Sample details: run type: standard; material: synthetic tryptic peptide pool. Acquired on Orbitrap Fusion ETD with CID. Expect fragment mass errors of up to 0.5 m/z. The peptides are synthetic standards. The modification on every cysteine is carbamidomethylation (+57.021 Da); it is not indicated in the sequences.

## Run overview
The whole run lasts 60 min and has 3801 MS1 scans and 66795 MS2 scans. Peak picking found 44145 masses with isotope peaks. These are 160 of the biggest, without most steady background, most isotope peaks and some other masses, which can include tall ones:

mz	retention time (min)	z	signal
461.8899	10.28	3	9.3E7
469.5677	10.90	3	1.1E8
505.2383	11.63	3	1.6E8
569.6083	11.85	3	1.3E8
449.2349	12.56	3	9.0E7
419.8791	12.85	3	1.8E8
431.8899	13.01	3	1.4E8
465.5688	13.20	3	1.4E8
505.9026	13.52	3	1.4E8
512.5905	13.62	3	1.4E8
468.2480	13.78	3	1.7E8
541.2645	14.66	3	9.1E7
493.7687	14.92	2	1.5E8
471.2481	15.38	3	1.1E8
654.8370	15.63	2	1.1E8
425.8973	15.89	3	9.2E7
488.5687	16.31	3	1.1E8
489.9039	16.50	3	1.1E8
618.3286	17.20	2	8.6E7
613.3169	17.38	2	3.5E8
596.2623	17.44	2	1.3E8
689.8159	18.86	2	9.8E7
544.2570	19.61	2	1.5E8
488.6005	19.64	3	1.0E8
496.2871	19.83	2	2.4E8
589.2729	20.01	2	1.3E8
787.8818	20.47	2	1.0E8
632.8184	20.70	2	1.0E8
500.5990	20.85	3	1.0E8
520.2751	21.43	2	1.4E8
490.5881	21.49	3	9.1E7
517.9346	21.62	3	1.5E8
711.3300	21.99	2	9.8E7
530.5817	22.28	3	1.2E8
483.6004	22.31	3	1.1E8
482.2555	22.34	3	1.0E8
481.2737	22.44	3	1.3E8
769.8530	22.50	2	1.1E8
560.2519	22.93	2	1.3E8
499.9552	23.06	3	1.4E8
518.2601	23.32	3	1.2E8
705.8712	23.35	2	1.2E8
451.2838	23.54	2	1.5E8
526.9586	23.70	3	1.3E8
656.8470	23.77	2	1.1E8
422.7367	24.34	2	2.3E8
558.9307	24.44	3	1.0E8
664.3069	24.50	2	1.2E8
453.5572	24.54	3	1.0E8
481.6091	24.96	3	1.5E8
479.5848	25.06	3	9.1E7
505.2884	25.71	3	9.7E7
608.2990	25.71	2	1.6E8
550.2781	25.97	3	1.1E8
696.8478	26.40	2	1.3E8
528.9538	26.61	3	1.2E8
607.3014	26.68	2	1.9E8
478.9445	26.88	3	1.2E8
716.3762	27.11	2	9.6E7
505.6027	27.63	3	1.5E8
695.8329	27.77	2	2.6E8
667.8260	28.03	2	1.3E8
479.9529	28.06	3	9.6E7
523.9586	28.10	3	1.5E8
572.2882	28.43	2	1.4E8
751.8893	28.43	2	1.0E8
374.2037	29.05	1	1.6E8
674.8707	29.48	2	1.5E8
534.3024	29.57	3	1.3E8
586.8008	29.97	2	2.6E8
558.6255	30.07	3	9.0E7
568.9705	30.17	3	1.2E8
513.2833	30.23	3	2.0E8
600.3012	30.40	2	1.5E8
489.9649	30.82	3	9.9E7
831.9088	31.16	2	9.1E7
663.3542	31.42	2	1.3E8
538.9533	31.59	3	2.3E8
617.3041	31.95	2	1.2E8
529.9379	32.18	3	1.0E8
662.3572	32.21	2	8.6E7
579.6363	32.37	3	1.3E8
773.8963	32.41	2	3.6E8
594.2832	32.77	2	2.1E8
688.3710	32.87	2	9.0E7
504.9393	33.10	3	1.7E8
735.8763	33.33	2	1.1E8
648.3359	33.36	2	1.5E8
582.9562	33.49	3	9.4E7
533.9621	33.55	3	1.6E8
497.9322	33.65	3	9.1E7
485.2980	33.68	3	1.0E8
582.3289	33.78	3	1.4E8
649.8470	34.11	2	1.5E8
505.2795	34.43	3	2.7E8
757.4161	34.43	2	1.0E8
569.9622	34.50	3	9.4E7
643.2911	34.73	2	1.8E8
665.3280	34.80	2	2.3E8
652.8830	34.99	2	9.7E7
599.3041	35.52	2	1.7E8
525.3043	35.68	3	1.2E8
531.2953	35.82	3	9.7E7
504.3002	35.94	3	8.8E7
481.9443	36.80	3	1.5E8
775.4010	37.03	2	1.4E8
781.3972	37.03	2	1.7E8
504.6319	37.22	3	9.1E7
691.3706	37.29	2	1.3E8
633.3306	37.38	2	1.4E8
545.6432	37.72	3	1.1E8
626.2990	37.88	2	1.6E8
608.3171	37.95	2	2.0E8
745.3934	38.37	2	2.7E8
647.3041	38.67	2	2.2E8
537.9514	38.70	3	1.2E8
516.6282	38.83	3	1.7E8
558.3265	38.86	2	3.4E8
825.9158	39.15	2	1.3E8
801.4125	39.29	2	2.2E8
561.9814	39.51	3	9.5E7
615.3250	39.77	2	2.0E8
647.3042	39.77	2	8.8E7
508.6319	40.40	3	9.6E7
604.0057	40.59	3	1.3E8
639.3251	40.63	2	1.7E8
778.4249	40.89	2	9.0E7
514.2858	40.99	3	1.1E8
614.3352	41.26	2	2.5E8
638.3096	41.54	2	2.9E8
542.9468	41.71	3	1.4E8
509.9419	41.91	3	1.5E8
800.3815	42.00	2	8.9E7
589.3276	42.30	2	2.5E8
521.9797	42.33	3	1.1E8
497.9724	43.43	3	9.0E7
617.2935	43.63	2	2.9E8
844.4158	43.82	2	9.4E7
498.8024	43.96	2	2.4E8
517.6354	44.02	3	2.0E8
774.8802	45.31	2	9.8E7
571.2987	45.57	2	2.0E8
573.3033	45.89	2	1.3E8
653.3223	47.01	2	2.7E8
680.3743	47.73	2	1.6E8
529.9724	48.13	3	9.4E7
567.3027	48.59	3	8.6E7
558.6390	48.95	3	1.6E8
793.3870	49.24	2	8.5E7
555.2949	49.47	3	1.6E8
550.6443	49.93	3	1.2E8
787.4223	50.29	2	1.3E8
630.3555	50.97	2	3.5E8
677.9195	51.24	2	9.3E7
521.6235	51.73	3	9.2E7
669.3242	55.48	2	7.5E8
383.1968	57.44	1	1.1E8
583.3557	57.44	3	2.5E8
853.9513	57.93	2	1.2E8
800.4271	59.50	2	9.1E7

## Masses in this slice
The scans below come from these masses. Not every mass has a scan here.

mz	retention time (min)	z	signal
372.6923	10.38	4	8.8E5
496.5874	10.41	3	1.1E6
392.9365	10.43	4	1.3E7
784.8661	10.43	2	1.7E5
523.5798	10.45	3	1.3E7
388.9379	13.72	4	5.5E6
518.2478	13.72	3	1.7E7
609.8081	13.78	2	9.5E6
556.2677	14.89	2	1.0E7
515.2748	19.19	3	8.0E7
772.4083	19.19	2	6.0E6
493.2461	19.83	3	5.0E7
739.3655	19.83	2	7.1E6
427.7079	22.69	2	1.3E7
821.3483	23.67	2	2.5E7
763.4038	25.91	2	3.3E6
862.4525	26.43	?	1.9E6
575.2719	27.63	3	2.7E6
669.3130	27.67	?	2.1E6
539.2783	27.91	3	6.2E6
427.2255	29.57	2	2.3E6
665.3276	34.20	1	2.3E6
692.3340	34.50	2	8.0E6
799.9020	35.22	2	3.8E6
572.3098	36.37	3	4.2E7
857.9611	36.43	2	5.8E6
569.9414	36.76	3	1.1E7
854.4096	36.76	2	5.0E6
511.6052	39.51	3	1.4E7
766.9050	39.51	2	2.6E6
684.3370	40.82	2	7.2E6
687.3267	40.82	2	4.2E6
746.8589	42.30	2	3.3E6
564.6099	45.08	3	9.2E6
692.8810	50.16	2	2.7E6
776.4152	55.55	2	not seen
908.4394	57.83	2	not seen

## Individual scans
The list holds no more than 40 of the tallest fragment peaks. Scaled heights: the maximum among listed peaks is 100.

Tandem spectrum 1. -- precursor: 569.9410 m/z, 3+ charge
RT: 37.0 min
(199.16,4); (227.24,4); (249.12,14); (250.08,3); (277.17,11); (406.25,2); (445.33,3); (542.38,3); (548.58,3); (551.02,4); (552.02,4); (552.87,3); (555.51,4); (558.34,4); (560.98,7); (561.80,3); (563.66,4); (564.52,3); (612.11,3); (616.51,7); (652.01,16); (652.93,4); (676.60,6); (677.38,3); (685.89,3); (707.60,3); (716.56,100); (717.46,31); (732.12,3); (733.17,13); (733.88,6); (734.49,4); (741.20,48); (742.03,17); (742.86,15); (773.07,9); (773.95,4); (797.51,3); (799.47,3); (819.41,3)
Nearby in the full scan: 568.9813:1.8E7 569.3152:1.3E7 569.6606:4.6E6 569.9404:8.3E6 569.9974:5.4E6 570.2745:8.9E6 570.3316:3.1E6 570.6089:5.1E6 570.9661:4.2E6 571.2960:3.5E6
Candidate peptides:
* YLEAMAVIEHM(ox)QEK - uncertain
* YLEAM(ox)AVIEHMQEK - uncertain
Positional isomers that this scan does not fully resolve.
What each peak is for the first candidate:
ion	m/z
y10++	616.51
y11++	652.01
y12++	716.56
y13++	773.07
b2+	277.17
b3+	406.25
a2+	249.12

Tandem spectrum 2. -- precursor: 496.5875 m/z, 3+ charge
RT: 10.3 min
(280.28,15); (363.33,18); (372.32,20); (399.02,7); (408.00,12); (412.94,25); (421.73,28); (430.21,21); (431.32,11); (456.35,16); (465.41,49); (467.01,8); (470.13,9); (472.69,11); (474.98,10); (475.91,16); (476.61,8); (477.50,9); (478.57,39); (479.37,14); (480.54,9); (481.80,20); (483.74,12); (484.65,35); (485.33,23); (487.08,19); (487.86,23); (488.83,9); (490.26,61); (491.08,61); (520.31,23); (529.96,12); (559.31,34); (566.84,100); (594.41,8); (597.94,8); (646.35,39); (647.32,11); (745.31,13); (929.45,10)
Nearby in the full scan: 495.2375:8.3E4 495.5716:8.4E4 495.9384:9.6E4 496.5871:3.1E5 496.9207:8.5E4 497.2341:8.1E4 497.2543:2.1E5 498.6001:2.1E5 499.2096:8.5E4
Candidate peptides:
* HRHQPSVSEGTPR - secure
What each peak is:
ion	m/z
y4+	430.21
y6+	646.35
y7+	745.31
y11++	597.94
y11+++	399.02
b6++	372.32
b7++	421.73
b9++	529.96
b6-H2O++	363.33
b7-H2O++	412.94
b4++ or y5++	280.28
b8-H2O++ or y9-H2O++	456.35
y9++ or b8++	465.41
y5+ or b4+	559.31
y9+ or b8+	929.45
y6+ 13C	647.32

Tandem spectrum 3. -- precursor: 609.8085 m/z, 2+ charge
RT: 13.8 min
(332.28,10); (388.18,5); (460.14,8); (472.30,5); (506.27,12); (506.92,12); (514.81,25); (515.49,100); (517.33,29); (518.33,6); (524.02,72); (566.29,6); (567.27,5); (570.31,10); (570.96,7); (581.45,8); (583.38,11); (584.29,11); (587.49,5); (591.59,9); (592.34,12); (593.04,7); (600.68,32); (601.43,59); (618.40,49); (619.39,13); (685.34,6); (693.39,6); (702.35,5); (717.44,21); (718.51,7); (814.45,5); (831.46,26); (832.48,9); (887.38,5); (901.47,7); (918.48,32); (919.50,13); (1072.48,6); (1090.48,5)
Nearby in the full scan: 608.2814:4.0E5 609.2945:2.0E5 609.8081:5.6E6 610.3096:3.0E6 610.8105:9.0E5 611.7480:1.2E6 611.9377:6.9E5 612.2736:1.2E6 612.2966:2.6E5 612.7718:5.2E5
Candidate peptides:
* GDQSNVTGQGKK - secure
What each peak is:
ion	m/z
y3+	332.28
y5+	517.33
y6+	618.40
y7+	717.44
y8+	831.46
y9+	918.48
y10++	524.02
y11++	581.45
b4+	388.18
b7+	702.35
b9+	887.38
b11+	1072.48
y8-NH3+	814.45
y9-NH3+	901.47
y10-H2O++	514.81
b6-H2O+	583.38
b7-NH3+	685.34
y4+ or y9++	460.14
parent-H2O++	600.68
y5+ 13C	518.33
y6+ 13C	619.39
y7+ 13C	718.51
y8+ 13C	832.48
y9+ 13C	919.50

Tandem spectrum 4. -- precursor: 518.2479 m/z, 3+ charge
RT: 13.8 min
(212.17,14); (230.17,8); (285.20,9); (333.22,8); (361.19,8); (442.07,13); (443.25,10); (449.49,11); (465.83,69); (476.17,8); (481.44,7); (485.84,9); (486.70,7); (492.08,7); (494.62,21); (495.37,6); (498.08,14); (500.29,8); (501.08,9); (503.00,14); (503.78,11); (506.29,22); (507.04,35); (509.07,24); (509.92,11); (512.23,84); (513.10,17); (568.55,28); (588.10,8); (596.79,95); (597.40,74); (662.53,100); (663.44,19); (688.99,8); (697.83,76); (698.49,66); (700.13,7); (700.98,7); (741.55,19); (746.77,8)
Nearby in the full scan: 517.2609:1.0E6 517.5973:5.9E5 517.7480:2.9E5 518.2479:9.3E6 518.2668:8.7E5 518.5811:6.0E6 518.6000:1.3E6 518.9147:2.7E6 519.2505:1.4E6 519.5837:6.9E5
Candidate peptides:
* ASAMGLQQTHEHSR - secure
What each peak is:
ion	m/z
y9++	568.55
y10++	596.79
y11++	662.53
y11+++	442.07
y12++	697.83
y12+++	465.83
y13++	741.55
b3+	230.17
b4+	361.19
y12-H2O++	688.99
b3-H2O+	212.17

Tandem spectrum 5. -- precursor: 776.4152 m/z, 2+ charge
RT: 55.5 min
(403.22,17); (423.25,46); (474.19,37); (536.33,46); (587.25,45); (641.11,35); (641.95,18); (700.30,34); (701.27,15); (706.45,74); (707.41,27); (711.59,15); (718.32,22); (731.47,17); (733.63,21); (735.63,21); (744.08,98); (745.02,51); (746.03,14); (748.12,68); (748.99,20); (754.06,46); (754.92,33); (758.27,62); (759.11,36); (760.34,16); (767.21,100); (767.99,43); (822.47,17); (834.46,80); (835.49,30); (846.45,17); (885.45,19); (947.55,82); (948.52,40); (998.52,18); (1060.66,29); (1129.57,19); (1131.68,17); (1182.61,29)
Candidate peptides:
* ESGM(ox)ALLQGLLTFR - secure
What each peak is:
ion	m/z
y3+	423.25
y4+	536.33
y6+	706.45
y7+	834.46
y8+	947.55
y9+	1060.66
y10+	1131.68
b7+	718.32
b8+	846.45
b11+	1129.57
b4-H2O+	403.22
b5-H2O+	474.19
b6-H2O+	587.25
b7-H2O+	700.30
b9-H2O+	885.45
b10-H2O+	998.52
parent-H2O++	767.21
b7-H2O+ 13C	701.27
y6+ 13C	707.41
y7+ 13C	835.49
y8+ 13C	948.52

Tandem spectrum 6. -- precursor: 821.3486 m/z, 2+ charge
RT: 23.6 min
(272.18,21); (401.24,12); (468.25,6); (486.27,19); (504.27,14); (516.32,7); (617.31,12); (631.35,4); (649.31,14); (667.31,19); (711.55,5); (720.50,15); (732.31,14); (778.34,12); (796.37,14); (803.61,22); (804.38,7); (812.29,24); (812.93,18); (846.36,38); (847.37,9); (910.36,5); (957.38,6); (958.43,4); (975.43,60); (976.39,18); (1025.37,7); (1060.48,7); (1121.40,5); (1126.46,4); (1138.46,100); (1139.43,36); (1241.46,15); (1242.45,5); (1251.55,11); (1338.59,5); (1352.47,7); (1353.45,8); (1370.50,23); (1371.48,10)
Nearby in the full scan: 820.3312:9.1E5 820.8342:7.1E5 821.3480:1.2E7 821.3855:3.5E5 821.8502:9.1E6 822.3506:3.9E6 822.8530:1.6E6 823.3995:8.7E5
Candidate peptides:
* SDTSLYENDTDEPR - secure
What each peak is:
ion	m/z
y2+	272.18
y3+	401.24
y4+	516.32
y5+	617.31
y6+	732.31
y7+	846.36
y8+	975.43
y9+	1138.46
y10+	1251.55
y11+	1338.59
y12++	720.50
b5+	504.27
b6+	667.31
b7+	796.37
b8+	910.36
b9+	1025.37
b10+	1126.46
b11+	1241.46
b12+	1370.50
y8-H2O+	957.38
y9-NH3+	1121.40
y12-H2O++	711.55
b5-H2O+	486.27
b6-H2O+	649.31
b7-H2O+	778.34
b12-H2O+	1352.47
b12-NH3+	1353.45
parent-H2O++	812.29
y7+ 13C	847.37
y8+ 13C	976.39
y9+ 13C	1139.43
b11+ 13C	1242.45
b12+ 13C	1371.48

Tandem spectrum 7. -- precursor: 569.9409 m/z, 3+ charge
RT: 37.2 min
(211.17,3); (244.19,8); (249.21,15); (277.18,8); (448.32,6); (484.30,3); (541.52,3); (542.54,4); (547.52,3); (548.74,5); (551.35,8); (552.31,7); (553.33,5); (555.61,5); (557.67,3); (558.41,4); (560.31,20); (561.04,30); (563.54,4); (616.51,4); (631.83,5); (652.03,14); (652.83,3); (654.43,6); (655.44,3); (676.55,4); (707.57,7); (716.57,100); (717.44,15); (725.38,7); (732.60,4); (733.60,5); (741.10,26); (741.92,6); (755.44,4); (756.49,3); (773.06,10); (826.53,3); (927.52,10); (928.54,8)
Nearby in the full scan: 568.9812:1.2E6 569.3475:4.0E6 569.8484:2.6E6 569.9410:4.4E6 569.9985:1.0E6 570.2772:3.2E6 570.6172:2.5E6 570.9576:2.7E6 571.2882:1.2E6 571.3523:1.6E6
Candidate peptides:
* YLEAM(ox)AVIEHMQEK - uncertain
* YLEAMAVIEHM(ox)QEK - uncertain
Positional isomers that this scan does not fully resolve.
What each peak is for the first candidate:
ion	m/z
y10++	616.51
y11++	652.03
y12++	716.57
y13++	773.06
b2+	277.18
a2+	249.21

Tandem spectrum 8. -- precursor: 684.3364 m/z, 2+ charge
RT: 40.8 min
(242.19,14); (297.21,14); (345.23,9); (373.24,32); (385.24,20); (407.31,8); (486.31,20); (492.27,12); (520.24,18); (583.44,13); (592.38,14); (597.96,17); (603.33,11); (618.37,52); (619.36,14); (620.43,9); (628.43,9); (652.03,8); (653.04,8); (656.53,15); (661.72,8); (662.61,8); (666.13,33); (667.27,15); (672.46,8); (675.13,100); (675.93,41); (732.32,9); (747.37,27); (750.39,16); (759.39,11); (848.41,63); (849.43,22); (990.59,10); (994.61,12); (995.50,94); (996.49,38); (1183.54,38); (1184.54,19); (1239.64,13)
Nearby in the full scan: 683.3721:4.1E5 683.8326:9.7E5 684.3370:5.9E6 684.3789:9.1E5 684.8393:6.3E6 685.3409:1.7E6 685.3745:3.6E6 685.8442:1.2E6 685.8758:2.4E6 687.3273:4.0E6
Candidate peptides:
* IAGMFTEPTSWK - secure
What each peak is:
ion	m/z
y5+	618.37
y6+	747.37
y7+	848.41
y8+	995.50
y10+	1183.54
y10++	592.38
b3+	242.19
b4+	373.24
b5+	520.24
b7+	750.39
y10-H2O++	583.44
b6-H2O+	603.33
b7-H2O+	732.32
a4+	345.23
a5+	492.27
parent-H2O++	675.13
y5+ 13C	619.36
y7+ 13C	849.43
y8+ 13C	996.49
y10+ 13C	1184.54

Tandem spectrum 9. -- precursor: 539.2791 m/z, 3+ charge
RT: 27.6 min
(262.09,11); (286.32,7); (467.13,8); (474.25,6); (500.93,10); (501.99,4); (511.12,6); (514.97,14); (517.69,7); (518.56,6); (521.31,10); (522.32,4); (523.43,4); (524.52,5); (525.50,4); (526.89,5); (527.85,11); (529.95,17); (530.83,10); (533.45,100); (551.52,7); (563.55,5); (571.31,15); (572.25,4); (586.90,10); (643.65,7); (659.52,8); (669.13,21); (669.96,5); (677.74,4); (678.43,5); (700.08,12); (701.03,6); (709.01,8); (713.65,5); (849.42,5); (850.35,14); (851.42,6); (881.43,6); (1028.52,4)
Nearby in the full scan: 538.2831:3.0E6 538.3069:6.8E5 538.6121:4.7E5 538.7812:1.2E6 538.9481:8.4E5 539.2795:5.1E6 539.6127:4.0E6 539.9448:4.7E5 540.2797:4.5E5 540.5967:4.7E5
Candidate peptides:
* QAVSELRNFPPDSR - probable
What each peak is:
ion	m/z
y2+	262.09
y4+	474.25
y5+	571.31
y5++	286.32
y9++	551.52
y11++	659.52
y12++	709.01
b12++	677.74
b8-NH3+	881.43
b9-NH3+	1028.52
parent-H2O+++	533.45
y5+ 13C	572.25

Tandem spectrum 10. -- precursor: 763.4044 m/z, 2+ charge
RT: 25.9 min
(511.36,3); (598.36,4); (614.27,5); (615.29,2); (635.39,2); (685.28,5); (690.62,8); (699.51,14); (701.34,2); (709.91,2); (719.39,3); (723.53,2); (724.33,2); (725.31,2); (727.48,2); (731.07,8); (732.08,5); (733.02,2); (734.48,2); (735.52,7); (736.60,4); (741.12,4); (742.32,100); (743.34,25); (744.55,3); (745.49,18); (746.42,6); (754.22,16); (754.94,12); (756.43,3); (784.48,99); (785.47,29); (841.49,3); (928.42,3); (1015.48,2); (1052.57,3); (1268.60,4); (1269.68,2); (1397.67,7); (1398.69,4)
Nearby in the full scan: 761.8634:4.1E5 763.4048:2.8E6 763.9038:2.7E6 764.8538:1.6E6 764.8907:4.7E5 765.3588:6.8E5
Candidate peptides: no confident match

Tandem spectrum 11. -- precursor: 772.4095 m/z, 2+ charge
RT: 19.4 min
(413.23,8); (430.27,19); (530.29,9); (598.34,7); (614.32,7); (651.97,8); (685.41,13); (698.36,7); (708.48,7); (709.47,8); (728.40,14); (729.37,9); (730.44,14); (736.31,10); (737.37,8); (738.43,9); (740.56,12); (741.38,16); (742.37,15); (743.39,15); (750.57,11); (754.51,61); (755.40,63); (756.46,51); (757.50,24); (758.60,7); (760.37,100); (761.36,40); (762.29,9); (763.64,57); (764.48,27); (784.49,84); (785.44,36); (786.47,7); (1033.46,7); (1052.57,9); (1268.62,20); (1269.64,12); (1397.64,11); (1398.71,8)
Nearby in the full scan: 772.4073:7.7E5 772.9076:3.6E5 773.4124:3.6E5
Candidate peptides:
* LQRISSVPGNSEEK - secure
What each peak is:
ion	m/z
y7+	760.37
y8++	430.27
y10+	1033.46
y12++	651.97
b5+	598.34
b6+	685.41
b7+	784.49
b10+	1052.57
b12+	1268.62
b13+	1397.64
parent-H2O++	763.64
y7+ 13C	761.36
b7+ 13C	785.44
b12+ 13C	1269.64
b13+ 13C	1398.71

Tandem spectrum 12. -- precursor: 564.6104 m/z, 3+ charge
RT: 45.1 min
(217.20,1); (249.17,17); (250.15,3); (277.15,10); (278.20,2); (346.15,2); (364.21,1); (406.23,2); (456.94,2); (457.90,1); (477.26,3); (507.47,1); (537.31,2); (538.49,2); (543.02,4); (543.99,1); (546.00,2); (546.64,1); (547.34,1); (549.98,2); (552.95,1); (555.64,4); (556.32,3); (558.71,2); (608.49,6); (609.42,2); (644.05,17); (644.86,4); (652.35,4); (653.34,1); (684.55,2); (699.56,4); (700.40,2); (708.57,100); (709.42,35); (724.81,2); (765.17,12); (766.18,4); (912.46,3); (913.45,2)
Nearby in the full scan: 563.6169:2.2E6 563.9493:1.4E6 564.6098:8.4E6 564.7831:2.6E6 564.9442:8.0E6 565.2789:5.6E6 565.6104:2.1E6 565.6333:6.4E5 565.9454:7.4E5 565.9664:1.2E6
Candidate peptides:
* YLEAMAVIEHMQEK - secure
What each peak is:
ion	m/z
y9++	543.02
y11++	644.05
y12++	708.57
y13++	765.17
b2+	277.15
b3+	406.23
b4+	477.26
a2+	249.17

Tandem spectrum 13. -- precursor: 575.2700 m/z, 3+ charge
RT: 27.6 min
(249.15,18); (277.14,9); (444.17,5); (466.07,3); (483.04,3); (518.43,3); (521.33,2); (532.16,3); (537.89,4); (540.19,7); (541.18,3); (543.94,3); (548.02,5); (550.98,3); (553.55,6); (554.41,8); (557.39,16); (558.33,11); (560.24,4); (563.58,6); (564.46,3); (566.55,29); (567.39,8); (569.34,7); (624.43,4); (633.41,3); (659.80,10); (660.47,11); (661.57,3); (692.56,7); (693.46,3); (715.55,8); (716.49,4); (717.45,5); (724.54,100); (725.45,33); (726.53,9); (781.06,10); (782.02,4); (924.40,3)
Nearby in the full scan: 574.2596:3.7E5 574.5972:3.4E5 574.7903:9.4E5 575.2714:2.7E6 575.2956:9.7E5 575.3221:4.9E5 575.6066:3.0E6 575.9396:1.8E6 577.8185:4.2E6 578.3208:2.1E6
Relative to scan 12, the neutral mass is about 31.98 Da heavier. Recurring here: scan 12's b2+. Shifted by that mass, divided by the ion's charge: scan 12's y11++ to 659.80, y12++ to 724.54, y13++ to 781.06.
Candidate peptides:
* YLEAM(ox)AVIEHM(ox)QEK - probable
What each peak is:
ion	m/z
y11++	659.80
y12++	724.54
y13++	781.06
b2+	277.14
a2+	249.15

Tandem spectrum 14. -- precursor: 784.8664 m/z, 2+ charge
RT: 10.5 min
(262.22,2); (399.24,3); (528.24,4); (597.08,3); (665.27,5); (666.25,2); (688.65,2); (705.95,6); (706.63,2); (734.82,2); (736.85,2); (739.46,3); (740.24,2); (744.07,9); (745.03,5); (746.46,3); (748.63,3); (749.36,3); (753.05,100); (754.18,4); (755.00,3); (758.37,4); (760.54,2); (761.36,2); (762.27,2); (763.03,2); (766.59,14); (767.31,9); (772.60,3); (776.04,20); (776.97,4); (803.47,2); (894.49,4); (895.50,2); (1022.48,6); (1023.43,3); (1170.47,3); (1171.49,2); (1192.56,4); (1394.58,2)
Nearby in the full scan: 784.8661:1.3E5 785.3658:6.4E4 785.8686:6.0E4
Candidate peptides:
* ASAM(ox)GLQQTHEHSR - secure
What each peak is:
ion	m/z
y2+	262.22
y3+	399.24
y4+	528.24
y5+	665.27
y6+	766.59
y7+	894.49
y8+	1022.48
y10+	1192.56
y10++	597.08
y12++	705.95
b8+	803.47
b11+	1170.47
b13+	1394.58
parent-H2O++	776.04
y5+ 13C	666.25
y7+ 13C	895.50
b11+ 13C	1171.49

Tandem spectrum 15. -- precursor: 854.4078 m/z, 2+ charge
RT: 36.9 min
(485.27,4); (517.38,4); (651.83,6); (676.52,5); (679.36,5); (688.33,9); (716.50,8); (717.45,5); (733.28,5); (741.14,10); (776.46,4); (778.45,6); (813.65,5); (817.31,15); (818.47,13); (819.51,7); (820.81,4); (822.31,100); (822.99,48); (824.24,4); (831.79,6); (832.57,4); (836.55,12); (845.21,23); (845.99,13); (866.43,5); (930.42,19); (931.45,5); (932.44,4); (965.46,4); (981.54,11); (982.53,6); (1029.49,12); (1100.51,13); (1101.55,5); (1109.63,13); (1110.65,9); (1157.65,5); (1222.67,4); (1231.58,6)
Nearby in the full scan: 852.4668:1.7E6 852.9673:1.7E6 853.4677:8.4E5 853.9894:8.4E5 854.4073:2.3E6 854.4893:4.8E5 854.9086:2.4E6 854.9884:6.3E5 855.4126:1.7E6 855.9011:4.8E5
Candidate peptides:
* YLEAMAVIEHM(ox)QEK - secure
What each peak is:
ion	m/z
y5+	688.33
y6+	817.31
y7+	930.42
y8+	1029.49
y9+	1100.51
y10+	1231.58
y11++	651.83
y12++	716.50
b6+	679.36
b7+	778.45
b10+	1157.65
parent-H2O++	845.21
y7+ 13C	931.45
y9+ 13C	1101.55

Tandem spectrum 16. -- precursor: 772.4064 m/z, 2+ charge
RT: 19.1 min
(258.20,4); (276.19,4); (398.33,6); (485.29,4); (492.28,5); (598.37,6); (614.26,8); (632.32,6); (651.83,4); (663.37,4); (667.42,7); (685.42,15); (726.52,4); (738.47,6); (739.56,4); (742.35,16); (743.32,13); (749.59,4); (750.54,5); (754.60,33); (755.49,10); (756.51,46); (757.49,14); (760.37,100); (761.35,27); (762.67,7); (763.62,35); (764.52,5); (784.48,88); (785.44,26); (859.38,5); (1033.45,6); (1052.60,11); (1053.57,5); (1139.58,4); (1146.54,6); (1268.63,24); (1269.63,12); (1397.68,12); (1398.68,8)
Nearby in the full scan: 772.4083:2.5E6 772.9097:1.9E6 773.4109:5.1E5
Same precursor as scan 11 and at about the same time. The peaks in common include that scan's b6+, b7+, b10+, b12+, b13+, y7+, y10+ and y12++.
Candidate peptides:
* LQRISSVPGNSEEK - secure
What each peak is:
ion	m/z
y2+	276.19
y4+	492.28
y6+	663.37
y7+	760.37
y8+	859.38
y10+	1033.45
y11+	1146.54
y12++	651.83
b3+	398.33
b5+	598.37
b6+	685.42
b7+	784.48
b10+	1052.60
b11+	1139.58
b12+	1268.63
b13+	1397.68
y2-H2O+	258.20
y7-H2O+	742.35
b6-H2O+	667.42
a7+	756.51
parent-H2O++	763.62
y7+ 13C	761.35
b7+ 13C	785.44
b10+ 13C	1053.57
b12+ 13C	1269.63
b13+ 13C	1398.68

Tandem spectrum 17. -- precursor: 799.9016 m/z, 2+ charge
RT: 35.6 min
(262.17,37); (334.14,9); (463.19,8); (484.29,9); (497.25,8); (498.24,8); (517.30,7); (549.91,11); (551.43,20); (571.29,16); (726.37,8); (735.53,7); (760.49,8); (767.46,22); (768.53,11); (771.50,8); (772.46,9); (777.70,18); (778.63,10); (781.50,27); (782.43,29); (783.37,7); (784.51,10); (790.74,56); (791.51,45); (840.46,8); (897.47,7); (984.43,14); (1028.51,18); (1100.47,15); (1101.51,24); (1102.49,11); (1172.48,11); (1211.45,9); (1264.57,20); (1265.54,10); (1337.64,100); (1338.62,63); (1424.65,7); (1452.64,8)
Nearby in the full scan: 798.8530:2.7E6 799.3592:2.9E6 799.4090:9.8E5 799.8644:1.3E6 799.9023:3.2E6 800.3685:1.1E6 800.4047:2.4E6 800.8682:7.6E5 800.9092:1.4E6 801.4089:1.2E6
Relative to scan 9, this peptide measures about 17.03 Da lighter. Shared peaks include that scan's y2+, y5+ and y9++.
Candidate peptides:
* (pyro)-QAVSELRNFPPDSR - probable
What each peak is:
ion	m/z
y2+	262.17
y5+	571.29
y9+	1101.51
y9++	551.43
b5+	498.24
b7+	767.46
b9+	1028.51
b12+	1337.64
b13+	1424.65
y13-H2O++	735.53
parent-H2O++	790.74
b7+ 13C	768.53
y9+ 13C	1102.49
b12+ 13C	1338.62

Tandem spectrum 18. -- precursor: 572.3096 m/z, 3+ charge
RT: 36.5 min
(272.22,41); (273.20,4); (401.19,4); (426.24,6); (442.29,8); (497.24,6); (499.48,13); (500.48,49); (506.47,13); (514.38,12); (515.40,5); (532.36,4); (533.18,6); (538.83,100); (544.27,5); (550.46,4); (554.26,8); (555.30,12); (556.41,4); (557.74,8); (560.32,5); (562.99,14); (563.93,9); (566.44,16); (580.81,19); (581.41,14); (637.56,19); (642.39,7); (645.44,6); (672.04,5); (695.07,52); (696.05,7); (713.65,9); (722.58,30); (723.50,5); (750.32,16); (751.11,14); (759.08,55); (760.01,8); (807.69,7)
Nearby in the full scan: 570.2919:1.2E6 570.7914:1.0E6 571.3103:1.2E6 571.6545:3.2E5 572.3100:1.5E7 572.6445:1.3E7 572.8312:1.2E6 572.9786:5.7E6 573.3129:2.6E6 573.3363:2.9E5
Candidate peptides:
* TPQDIYNQLKIEPR - secure
What each peak is:
ion	m/z
y2+	272.22
y3+	401.19
y4+	514.38
y5+	642.39
y8++	499.48
y9++	580.81
y10++	637.56
y11++	695.07
y12++	759.08
y12+++	506.47
y13++	807.69
y13+++	538.83
b5+	555.30
b12++	722.58
b12-H2O++	713.65
parent-H2O+++	566.44
y4+ 13C	515.40
b5+ 13C	556.41

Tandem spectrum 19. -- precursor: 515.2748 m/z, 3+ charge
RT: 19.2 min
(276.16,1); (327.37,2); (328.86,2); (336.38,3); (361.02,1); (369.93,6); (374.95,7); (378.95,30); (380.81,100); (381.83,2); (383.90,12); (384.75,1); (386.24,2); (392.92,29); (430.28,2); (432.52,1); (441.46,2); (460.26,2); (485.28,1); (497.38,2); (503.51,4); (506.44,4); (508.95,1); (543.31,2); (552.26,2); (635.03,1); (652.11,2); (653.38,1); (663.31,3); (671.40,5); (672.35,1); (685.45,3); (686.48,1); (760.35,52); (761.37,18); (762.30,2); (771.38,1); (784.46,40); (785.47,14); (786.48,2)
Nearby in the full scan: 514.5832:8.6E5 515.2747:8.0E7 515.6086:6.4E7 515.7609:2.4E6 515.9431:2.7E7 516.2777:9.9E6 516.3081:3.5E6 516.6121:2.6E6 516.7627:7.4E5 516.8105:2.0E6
Same neutral mass as scan 11, at another charge and at about the same time. Shared peaks include that scan's b6+, b7+ and y7+.
Candidate peptides:
* LQRISSVPGNSEEK - probable
What each peak is:
ion	m/z
y6+	663.31
y7+	760.35
y7++	380.81
b6+	685.45
b7+	784.46
b7++	392.92
b8++	441.46
b7-H2O++	383.90
b6+ 13C	686.48
y7+ 13C	761.37
b7+ 13C	785.47

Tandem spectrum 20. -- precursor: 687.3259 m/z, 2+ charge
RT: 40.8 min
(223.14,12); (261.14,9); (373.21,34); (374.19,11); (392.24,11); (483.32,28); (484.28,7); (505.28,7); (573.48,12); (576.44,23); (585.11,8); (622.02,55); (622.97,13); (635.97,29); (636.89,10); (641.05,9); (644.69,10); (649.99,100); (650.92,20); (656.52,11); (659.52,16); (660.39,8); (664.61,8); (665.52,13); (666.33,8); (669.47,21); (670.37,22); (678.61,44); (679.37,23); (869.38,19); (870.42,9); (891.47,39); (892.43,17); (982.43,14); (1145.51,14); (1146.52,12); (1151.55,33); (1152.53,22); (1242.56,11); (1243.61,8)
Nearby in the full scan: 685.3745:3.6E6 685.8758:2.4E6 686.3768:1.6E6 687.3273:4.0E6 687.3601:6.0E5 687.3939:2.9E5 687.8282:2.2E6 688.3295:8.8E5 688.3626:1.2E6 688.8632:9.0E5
Candidate peptides:
* MPYLKEEPYFG - secure
What each peak is:
ion	m/z
y2+	223.14
y4+	483.32
y7+	869.38
y8+	982.43
y9+	1145.51
y9++	573.48
y10+	1242.56
y10++	622.02
b3+	392.24
b4+	505.28
b7+	891.47
b9+	1151.55
b9++	576.44
b10++	649.99
parent-H2O++	678.61
y4+ 13C	484.28
y7+ 13C	870.42
b7+ 13C	892.43
y9+ 13C	1146.52
b9+ 13C	1152.53
y10+ 13C	1243.61

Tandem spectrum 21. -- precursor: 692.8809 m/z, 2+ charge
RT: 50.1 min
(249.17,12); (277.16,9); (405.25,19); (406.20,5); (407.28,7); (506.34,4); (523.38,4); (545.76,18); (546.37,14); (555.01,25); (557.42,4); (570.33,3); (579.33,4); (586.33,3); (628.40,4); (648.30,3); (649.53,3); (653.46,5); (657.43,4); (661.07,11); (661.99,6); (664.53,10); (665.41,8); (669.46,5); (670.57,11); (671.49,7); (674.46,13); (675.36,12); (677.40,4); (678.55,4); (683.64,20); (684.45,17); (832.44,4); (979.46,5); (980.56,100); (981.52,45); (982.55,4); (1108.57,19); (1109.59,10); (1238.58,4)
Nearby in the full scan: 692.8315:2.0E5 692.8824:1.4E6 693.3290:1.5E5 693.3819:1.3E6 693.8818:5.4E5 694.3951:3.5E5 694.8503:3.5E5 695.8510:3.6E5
Candidate peptides:
* YLQPTEFVFLK - secure
What each peak is:
ion	m/z
y3+	407.28
y4+	506.34
y5+	653.46
y8+	980.56
y9+	1108.57
y9++	555.01
b2+	277.16
b3+	405.25
b10+	1238.58
y9-H2O++	545.76
b5-NH3+	586.33
a2+	249.17
parent-H2O++	683.64
b3+ 13C	406.20
y8+ 13C	981.52
y9+ 13C	1109.59

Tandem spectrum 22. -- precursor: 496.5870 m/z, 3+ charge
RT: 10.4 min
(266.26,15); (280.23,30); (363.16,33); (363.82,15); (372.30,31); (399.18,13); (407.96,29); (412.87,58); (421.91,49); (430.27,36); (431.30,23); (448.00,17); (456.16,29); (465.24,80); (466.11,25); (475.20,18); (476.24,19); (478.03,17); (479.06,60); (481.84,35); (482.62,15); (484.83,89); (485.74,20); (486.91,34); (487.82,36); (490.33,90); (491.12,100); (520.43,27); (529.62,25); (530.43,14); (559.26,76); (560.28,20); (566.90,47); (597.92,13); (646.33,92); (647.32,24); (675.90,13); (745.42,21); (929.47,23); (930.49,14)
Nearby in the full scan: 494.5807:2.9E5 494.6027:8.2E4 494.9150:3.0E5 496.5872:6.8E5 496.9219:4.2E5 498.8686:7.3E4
The same precursor as scan 2 and at about the same time. The peaks in common include that scan's b6++, b7++, y4+, y6+, y7+, y11++ and y11+++.
Candidate peptides:
* HRHQPSVSEGTPR - secure
What each peak is:
ion	m/z
y4+	430.27
y6+	646.33
y7+	745.42
y11++	597.92
y11+++	399.18
y12++	675.90
b6++	372.30
b7++	421.91
y10-H2O++	520.43
b7-H2O++	412.87
a2+	266.26
b4++ or y5++	280.23
b8-H2O++ or y9-H2O++	456.16
y9++ or b8++	465.24
y10++ or b9++	529.62
y5+ or b4+	559.26
y9+ or b8+	929.47
y6+ 13C	647.32

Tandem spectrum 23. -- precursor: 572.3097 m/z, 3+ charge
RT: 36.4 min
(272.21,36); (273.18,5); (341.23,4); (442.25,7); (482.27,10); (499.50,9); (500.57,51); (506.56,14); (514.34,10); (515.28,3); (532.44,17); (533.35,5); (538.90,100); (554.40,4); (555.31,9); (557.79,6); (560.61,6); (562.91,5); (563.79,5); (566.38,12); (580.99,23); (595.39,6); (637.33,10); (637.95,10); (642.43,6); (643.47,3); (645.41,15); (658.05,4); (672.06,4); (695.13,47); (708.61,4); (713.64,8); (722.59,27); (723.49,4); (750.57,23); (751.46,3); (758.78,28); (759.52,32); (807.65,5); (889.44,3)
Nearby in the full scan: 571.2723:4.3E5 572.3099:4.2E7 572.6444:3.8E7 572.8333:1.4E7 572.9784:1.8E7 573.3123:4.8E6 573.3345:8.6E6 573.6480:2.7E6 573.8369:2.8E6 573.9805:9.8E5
Same precursor as scan 18 and at about the same time. Recurring here: scan 18's y8++, y9++, y10++, y11++, y12++, y12+++, y13++ and y13+++.
Candidate peptides:
* TPQDIYNQLKIEPR - secure
What each peak is:
ion	m/z
y2+	272.21
y4+	514.34
y5+	642.43
y8++	499.50
y9++	580.99
y10++	637.33
y11++	695.13
y12++	758.78
y12+++	506.56
y13++	807.65
y13+++	538.90
b4+	442.25
b5+	555.31
b11++	658.05
b12++	722.59
parent-H2O+++	566.38
y4+ 13C	515.28

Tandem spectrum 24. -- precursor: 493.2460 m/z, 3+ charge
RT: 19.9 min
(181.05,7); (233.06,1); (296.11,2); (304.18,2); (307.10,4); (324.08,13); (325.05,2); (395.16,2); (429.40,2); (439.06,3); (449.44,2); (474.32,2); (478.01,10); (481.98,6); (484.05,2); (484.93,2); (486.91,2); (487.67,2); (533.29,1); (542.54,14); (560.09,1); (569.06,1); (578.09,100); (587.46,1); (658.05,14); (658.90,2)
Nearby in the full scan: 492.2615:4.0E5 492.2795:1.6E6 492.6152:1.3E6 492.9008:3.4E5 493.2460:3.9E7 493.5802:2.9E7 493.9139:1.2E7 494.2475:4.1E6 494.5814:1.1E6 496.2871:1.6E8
Candidate peptides:
* YCAEGGGPVLGRNK - secure
What each peak is:
ion	m/z
y4+	474.32
y10++	478.01
y11++	542.54
y12++	578.09
y13++	658.05
y13+++	439.06
b2+	324.08
parent-H2O+++	487.67

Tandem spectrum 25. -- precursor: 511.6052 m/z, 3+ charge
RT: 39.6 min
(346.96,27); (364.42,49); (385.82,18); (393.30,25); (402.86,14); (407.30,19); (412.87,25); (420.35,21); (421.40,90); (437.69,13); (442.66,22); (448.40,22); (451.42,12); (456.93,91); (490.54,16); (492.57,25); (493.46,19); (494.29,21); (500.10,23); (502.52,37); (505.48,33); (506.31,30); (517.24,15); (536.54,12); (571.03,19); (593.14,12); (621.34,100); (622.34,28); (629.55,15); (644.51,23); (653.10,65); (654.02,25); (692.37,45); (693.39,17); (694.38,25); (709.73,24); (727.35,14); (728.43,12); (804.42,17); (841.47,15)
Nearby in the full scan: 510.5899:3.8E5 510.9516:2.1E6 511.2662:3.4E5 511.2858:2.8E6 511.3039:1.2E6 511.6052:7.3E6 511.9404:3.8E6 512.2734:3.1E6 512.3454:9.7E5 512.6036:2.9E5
Candidate peptides:
* NICRSPIAEAVFR - secure
What each peak is:
ion	m/z
y5+	621.34
y6+	692.37
y6++	346.96
y11++	653.10
b7+	841.47
b8++	456.93
y3+ or b7++	421.40
y5+ 13C	622.34
y6+ 13C	693.39

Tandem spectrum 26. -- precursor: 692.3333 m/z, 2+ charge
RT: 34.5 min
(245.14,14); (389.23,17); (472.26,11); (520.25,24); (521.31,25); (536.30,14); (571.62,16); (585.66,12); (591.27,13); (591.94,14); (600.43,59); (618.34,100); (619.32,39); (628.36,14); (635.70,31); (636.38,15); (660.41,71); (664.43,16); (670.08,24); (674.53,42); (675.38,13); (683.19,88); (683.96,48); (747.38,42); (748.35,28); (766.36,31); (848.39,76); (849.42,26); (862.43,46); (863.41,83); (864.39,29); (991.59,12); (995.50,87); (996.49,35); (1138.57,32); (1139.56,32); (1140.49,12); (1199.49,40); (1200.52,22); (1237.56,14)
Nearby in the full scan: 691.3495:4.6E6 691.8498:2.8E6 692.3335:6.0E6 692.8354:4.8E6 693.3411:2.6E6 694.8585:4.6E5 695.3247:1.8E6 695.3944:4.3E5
Relative to scan 8, the neutral mass is about 15.99 Da heavier. The peaks in common include scan 8's y5+, y6+, y7+ and y8+. Moved by the same mass, divided by the ion's charge: that scan's b4+ to 389.23, b5+ to 536.30, b7+ to 766.36, y10+ to 1199.49, y10++ to 600.43.
Candidate peptides:
* IAGM(ox)FTEPTSWK - secure
What each peak is:
ion	m/z
y4+	521.31
y5+	618.34
y6+	747.38
y7+	848.39
y8+	995.50
y10+	1199.49
y10++	600.43
y11++	635.70
b4+	389.23
b5+	536.30
b7+	766.36
b8+	863.41
b11+	1237.56
y10-H2O++	591.27
parent-H2O++	683.19
y5+ 13C	619.32
y7+ 13C	849.42
b8+ 13C	864.39
y8+ 13C	996.49
y10+ 13C	1200.52

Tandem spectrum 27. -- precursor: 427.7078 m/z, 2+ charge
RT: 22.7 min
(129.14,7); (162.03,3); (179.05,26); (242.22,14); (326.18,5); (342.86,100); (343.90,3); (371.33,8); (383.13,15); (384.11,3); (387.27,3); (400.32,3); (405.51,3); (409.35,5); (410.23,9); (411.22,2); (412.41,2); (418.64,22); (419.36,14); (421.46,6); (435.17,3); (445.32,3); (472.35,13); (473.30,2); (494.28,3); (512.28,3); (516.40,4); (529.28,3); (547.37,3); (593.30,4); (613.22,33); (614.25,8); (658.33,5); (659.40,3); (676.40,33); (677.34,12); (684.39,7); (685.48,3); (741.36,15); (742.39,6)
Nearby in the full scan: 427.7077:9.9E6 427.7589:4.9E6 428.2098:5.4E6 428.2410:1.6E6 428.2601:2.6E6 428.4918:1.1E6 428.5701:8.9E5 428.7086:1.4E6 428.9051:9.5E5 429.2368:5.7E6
Candidate peptides:
* LKTEGFC - secure
What each peak is:
ion	m/z
y1+	179.05
y3+	383.13
y5+	613.22
y6+	741.36
y6++	371.33
b2+	242.22
b4+	472.35
b5+	529.28
b6+	676.40
y1-NH3+	162.03
y4-H2O+	494.28
b6-H2O+	658.33
parent-H2O++	418.64
y3+ 13C	384.11
b4+ 13C	473.30
y5+ 13C	614.25
b6+ 13C	677.34
y6+ 13C	742.39

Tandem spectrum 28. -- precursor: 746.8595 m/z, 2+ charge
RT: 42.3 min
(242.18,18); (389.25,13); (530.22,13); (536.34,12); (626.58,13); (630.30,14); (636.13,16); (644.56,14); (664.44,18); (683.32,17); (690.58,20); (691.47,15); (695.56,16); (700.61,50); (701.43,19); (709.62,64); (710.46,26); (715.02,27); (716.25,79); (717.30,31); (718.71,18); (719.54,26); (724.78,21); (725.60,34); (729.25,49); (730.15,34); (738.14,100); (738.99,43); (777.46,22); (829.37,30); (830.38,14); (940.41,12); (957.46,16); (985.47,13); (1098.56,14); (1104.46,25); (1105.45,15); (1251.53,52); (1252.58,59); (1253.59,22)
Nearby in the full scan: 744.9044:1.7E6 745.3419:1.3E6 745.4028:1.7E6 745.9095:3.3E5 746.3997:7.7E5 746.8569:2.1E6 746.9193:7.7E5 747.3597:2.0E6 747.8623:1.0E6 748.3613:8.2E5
Candidate peptides:
* LQFFQIGEHTSEG - secure
What each peak is:
ion	m/z
y5+	530.22
y7+	716.25
y8+	829.37
y9+	957.46
y10+	1104.46
y11+	1251.53
y11++	626.58
y12++	690.58
b2+	242.18
b3+	389.25
b4+	536.34
b5+	664.44
b6+	777.46
b12++	709.62
y9-NH3+	940.41
parent-H2O++	738.14
y7+ 13C	717.30
y8+ 13C	830.38
y10+ 13C	1105.45

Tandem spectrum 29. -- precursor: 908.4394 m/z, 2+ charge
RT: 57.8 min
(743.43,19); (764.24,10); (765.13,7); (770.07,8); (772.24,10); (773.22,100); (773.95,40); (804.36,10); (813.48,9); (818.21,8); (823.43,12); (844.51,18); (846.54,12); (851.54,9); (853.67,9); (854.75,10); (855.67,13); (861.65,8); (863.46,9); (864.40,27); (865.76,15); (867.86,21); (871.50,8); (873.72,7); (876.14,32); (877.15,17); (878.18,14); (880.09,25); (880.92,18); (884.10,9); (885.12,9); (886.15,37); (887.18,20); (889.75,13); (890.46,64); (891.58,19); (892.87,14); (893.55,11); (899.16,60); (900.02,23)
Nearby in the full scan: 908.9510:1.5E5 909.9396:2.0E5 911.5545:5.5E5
Candidate peptides: unassigned

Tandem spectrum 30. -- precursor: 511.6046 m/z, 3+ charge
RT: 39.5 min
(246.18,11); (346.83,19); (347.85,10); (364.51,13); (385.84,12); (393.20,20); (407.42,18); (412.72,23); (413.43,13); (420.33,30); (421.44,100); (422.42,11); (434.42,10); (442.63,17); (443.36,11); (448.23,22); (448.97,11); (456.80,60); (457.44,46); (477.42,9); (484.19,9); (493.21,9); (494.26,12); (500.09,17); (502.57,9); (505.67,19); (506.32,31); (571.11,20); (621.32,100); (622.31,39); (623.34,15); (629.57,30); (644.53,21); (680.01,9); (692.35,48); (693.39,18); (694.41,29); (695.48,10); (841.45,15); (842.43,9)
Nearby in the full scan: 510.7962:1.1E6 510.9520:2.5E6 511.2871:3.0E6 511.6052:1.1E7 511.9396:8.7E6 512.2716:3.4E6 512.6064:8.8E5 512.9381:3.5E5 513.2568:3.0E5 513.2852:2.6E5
Same precursor as scan 25 and at about the same time. The peaks in common include that scan's b7+, b8++, y5+, y6+ and y6++.
Candidate peptides:
* NICRSPIAEAVFR - secure
What each peak is:
ion	m/z
y5+	621.32
y6+	692.35
y6++	346.83
b7+	841.45
b8++	456.80
b12++	680.01
b7++ or y3+	421.44
parent-H2O+++	505.67
y5+ 13C	622.31
y6+ 13C	693.39
b7+ 13C	842.43

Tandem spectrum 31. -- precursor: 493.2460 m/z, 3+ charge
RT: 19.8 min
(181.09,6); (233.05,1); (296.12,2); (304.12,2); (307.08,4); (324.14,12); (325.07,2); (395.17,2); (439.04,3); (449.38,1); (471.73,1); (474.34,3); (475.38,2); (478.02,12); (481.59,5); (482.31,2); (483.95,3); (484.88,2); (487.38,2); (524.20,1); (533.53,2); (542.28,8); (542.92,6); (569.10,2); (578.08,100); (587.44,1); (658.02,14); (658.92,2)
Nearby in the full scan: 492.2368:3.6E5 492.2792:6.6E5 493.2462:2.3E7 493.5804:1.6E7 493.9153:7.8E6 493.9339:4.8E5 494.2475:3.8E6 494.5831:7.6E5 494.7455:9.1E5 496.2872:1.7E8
The same precursor as scan 24 and at about the same time. Recurring here: that scan's b2+, y4+, y10++, y11++, y12++, y13++ and y13+++.
Candidate peptides:
* YCAEGGGPVLGRNK - secure
What each peak is:
ion	m/z
y4+	474.34
y10++	478.02
y11++	542.28
y12++	578.08
y13++	658.02
y13+++	439.04
b2+	324.14
b3+	395.17

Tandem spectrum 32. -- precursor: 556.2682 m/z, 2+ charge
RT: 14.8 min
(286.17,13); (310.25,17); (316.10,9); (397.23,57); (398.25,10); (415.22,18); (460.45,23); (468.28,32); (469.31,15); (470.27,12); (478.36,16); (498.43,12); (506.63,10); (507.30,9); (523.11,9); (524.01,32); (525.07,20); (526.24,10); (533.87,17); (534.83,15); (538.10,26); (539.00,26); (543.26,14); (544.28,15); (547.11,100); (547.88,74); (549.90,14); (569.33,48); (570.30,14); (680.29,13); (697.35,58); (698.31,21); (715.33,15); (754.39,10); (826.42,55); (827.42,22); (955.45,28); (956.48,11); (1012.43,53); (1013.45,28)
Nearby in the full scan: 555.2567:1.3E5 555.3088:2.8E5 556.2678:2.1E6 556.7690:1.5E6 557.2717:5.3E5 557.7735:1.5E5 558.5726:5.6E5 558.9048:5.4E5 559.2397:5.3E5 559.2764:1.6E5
Candidate peptides:
* VGEEQTASYK - secure
What each peak is:
ion	m/z
y2+	310.25
y3+	397.23
y4+	468.28
y5+	569.33
y6+	697.35
y7+	826.42
y8+	955.45
y8++	478.36
y9+	1012.43
b3+	286.17
b4+	415.22
b5+	543.26
b7+	715.33
parent-H2O++	547.11
y3+ 13C	398.25
y5+ 13C	570.30
y7+ 13C	827.42
y8+ 13C	956.48
y9+ 13C	1013.45

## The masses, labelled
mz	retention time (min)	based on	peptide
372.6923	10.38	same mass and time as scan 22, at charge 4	HRHQPSVSEGTPR
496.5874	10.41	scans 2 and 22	HRHQPSVSEGTPR
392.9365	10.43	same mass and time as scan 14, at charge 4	ASAM(ox)GLQQTHEHSR
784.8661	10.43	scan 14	ASAM(ox)GLQQTHEHSR
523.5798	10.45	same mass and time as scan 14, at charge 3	ASAM(ox)GLQQTHEHSR
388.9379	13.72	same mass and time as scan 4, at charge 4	ASAMGLQQTHEHSR
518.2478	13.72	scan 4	ASAMGLQQTHEHSR
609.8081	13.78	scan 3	GDQSNVTGQGKK
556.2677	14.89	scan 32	VGEEQTASYK
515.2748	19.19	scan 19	LQRISSVPGNSEEK
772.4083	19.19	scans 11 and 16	LQRISSVPGNSEEK
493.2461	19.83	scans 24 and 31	YCAEGGGPVLGRNK
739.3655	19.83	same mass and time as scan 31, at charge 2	YCAEGGGPVLGRNK
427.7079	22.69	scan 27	LKTEGFC
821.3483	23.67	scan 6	SDTSLYENDTDEPR
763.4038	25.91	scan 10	unknown
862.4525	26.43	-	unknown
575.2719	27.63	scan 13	YLEAM(ox)AVIEHM(ox)QEK
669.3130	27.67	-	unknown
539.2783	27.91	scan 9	QAVSELRNFPPDSR
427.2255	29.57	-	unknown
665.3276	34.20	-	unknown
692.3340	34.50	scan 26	IAGM(ox)FTEPTSWK
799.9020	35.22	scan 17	(pyro)-QAVSELRNFPPDSR
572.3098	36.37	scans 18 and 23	TPQDIYNQLKIEPR
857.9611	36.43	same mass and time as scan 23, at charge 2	TPQDIYNQLKIEPR
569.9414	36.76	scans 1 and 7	YLEAMAVIEHM(ox)QEK (site uncertain)
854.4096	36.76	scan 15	YLEAMAVIEHM(ox)QEK
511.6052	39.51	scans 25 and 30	NICRSPIAEAVFR
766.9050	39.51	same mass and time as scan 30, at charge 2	NICRSPIAEAVFR
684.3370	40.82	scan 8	IAGMFTEPTSWK
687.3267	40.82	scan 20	MPYLKEEPYFG
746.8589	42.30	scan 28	LQFFQIGEHTSEG
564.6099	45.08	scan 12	YLEAMAVIEHMQEK
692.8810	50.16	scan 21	YLQPTEFVFLK
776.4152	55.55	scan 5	ESGM(ox)ALLQGLLTFR
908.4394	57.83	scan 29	unknown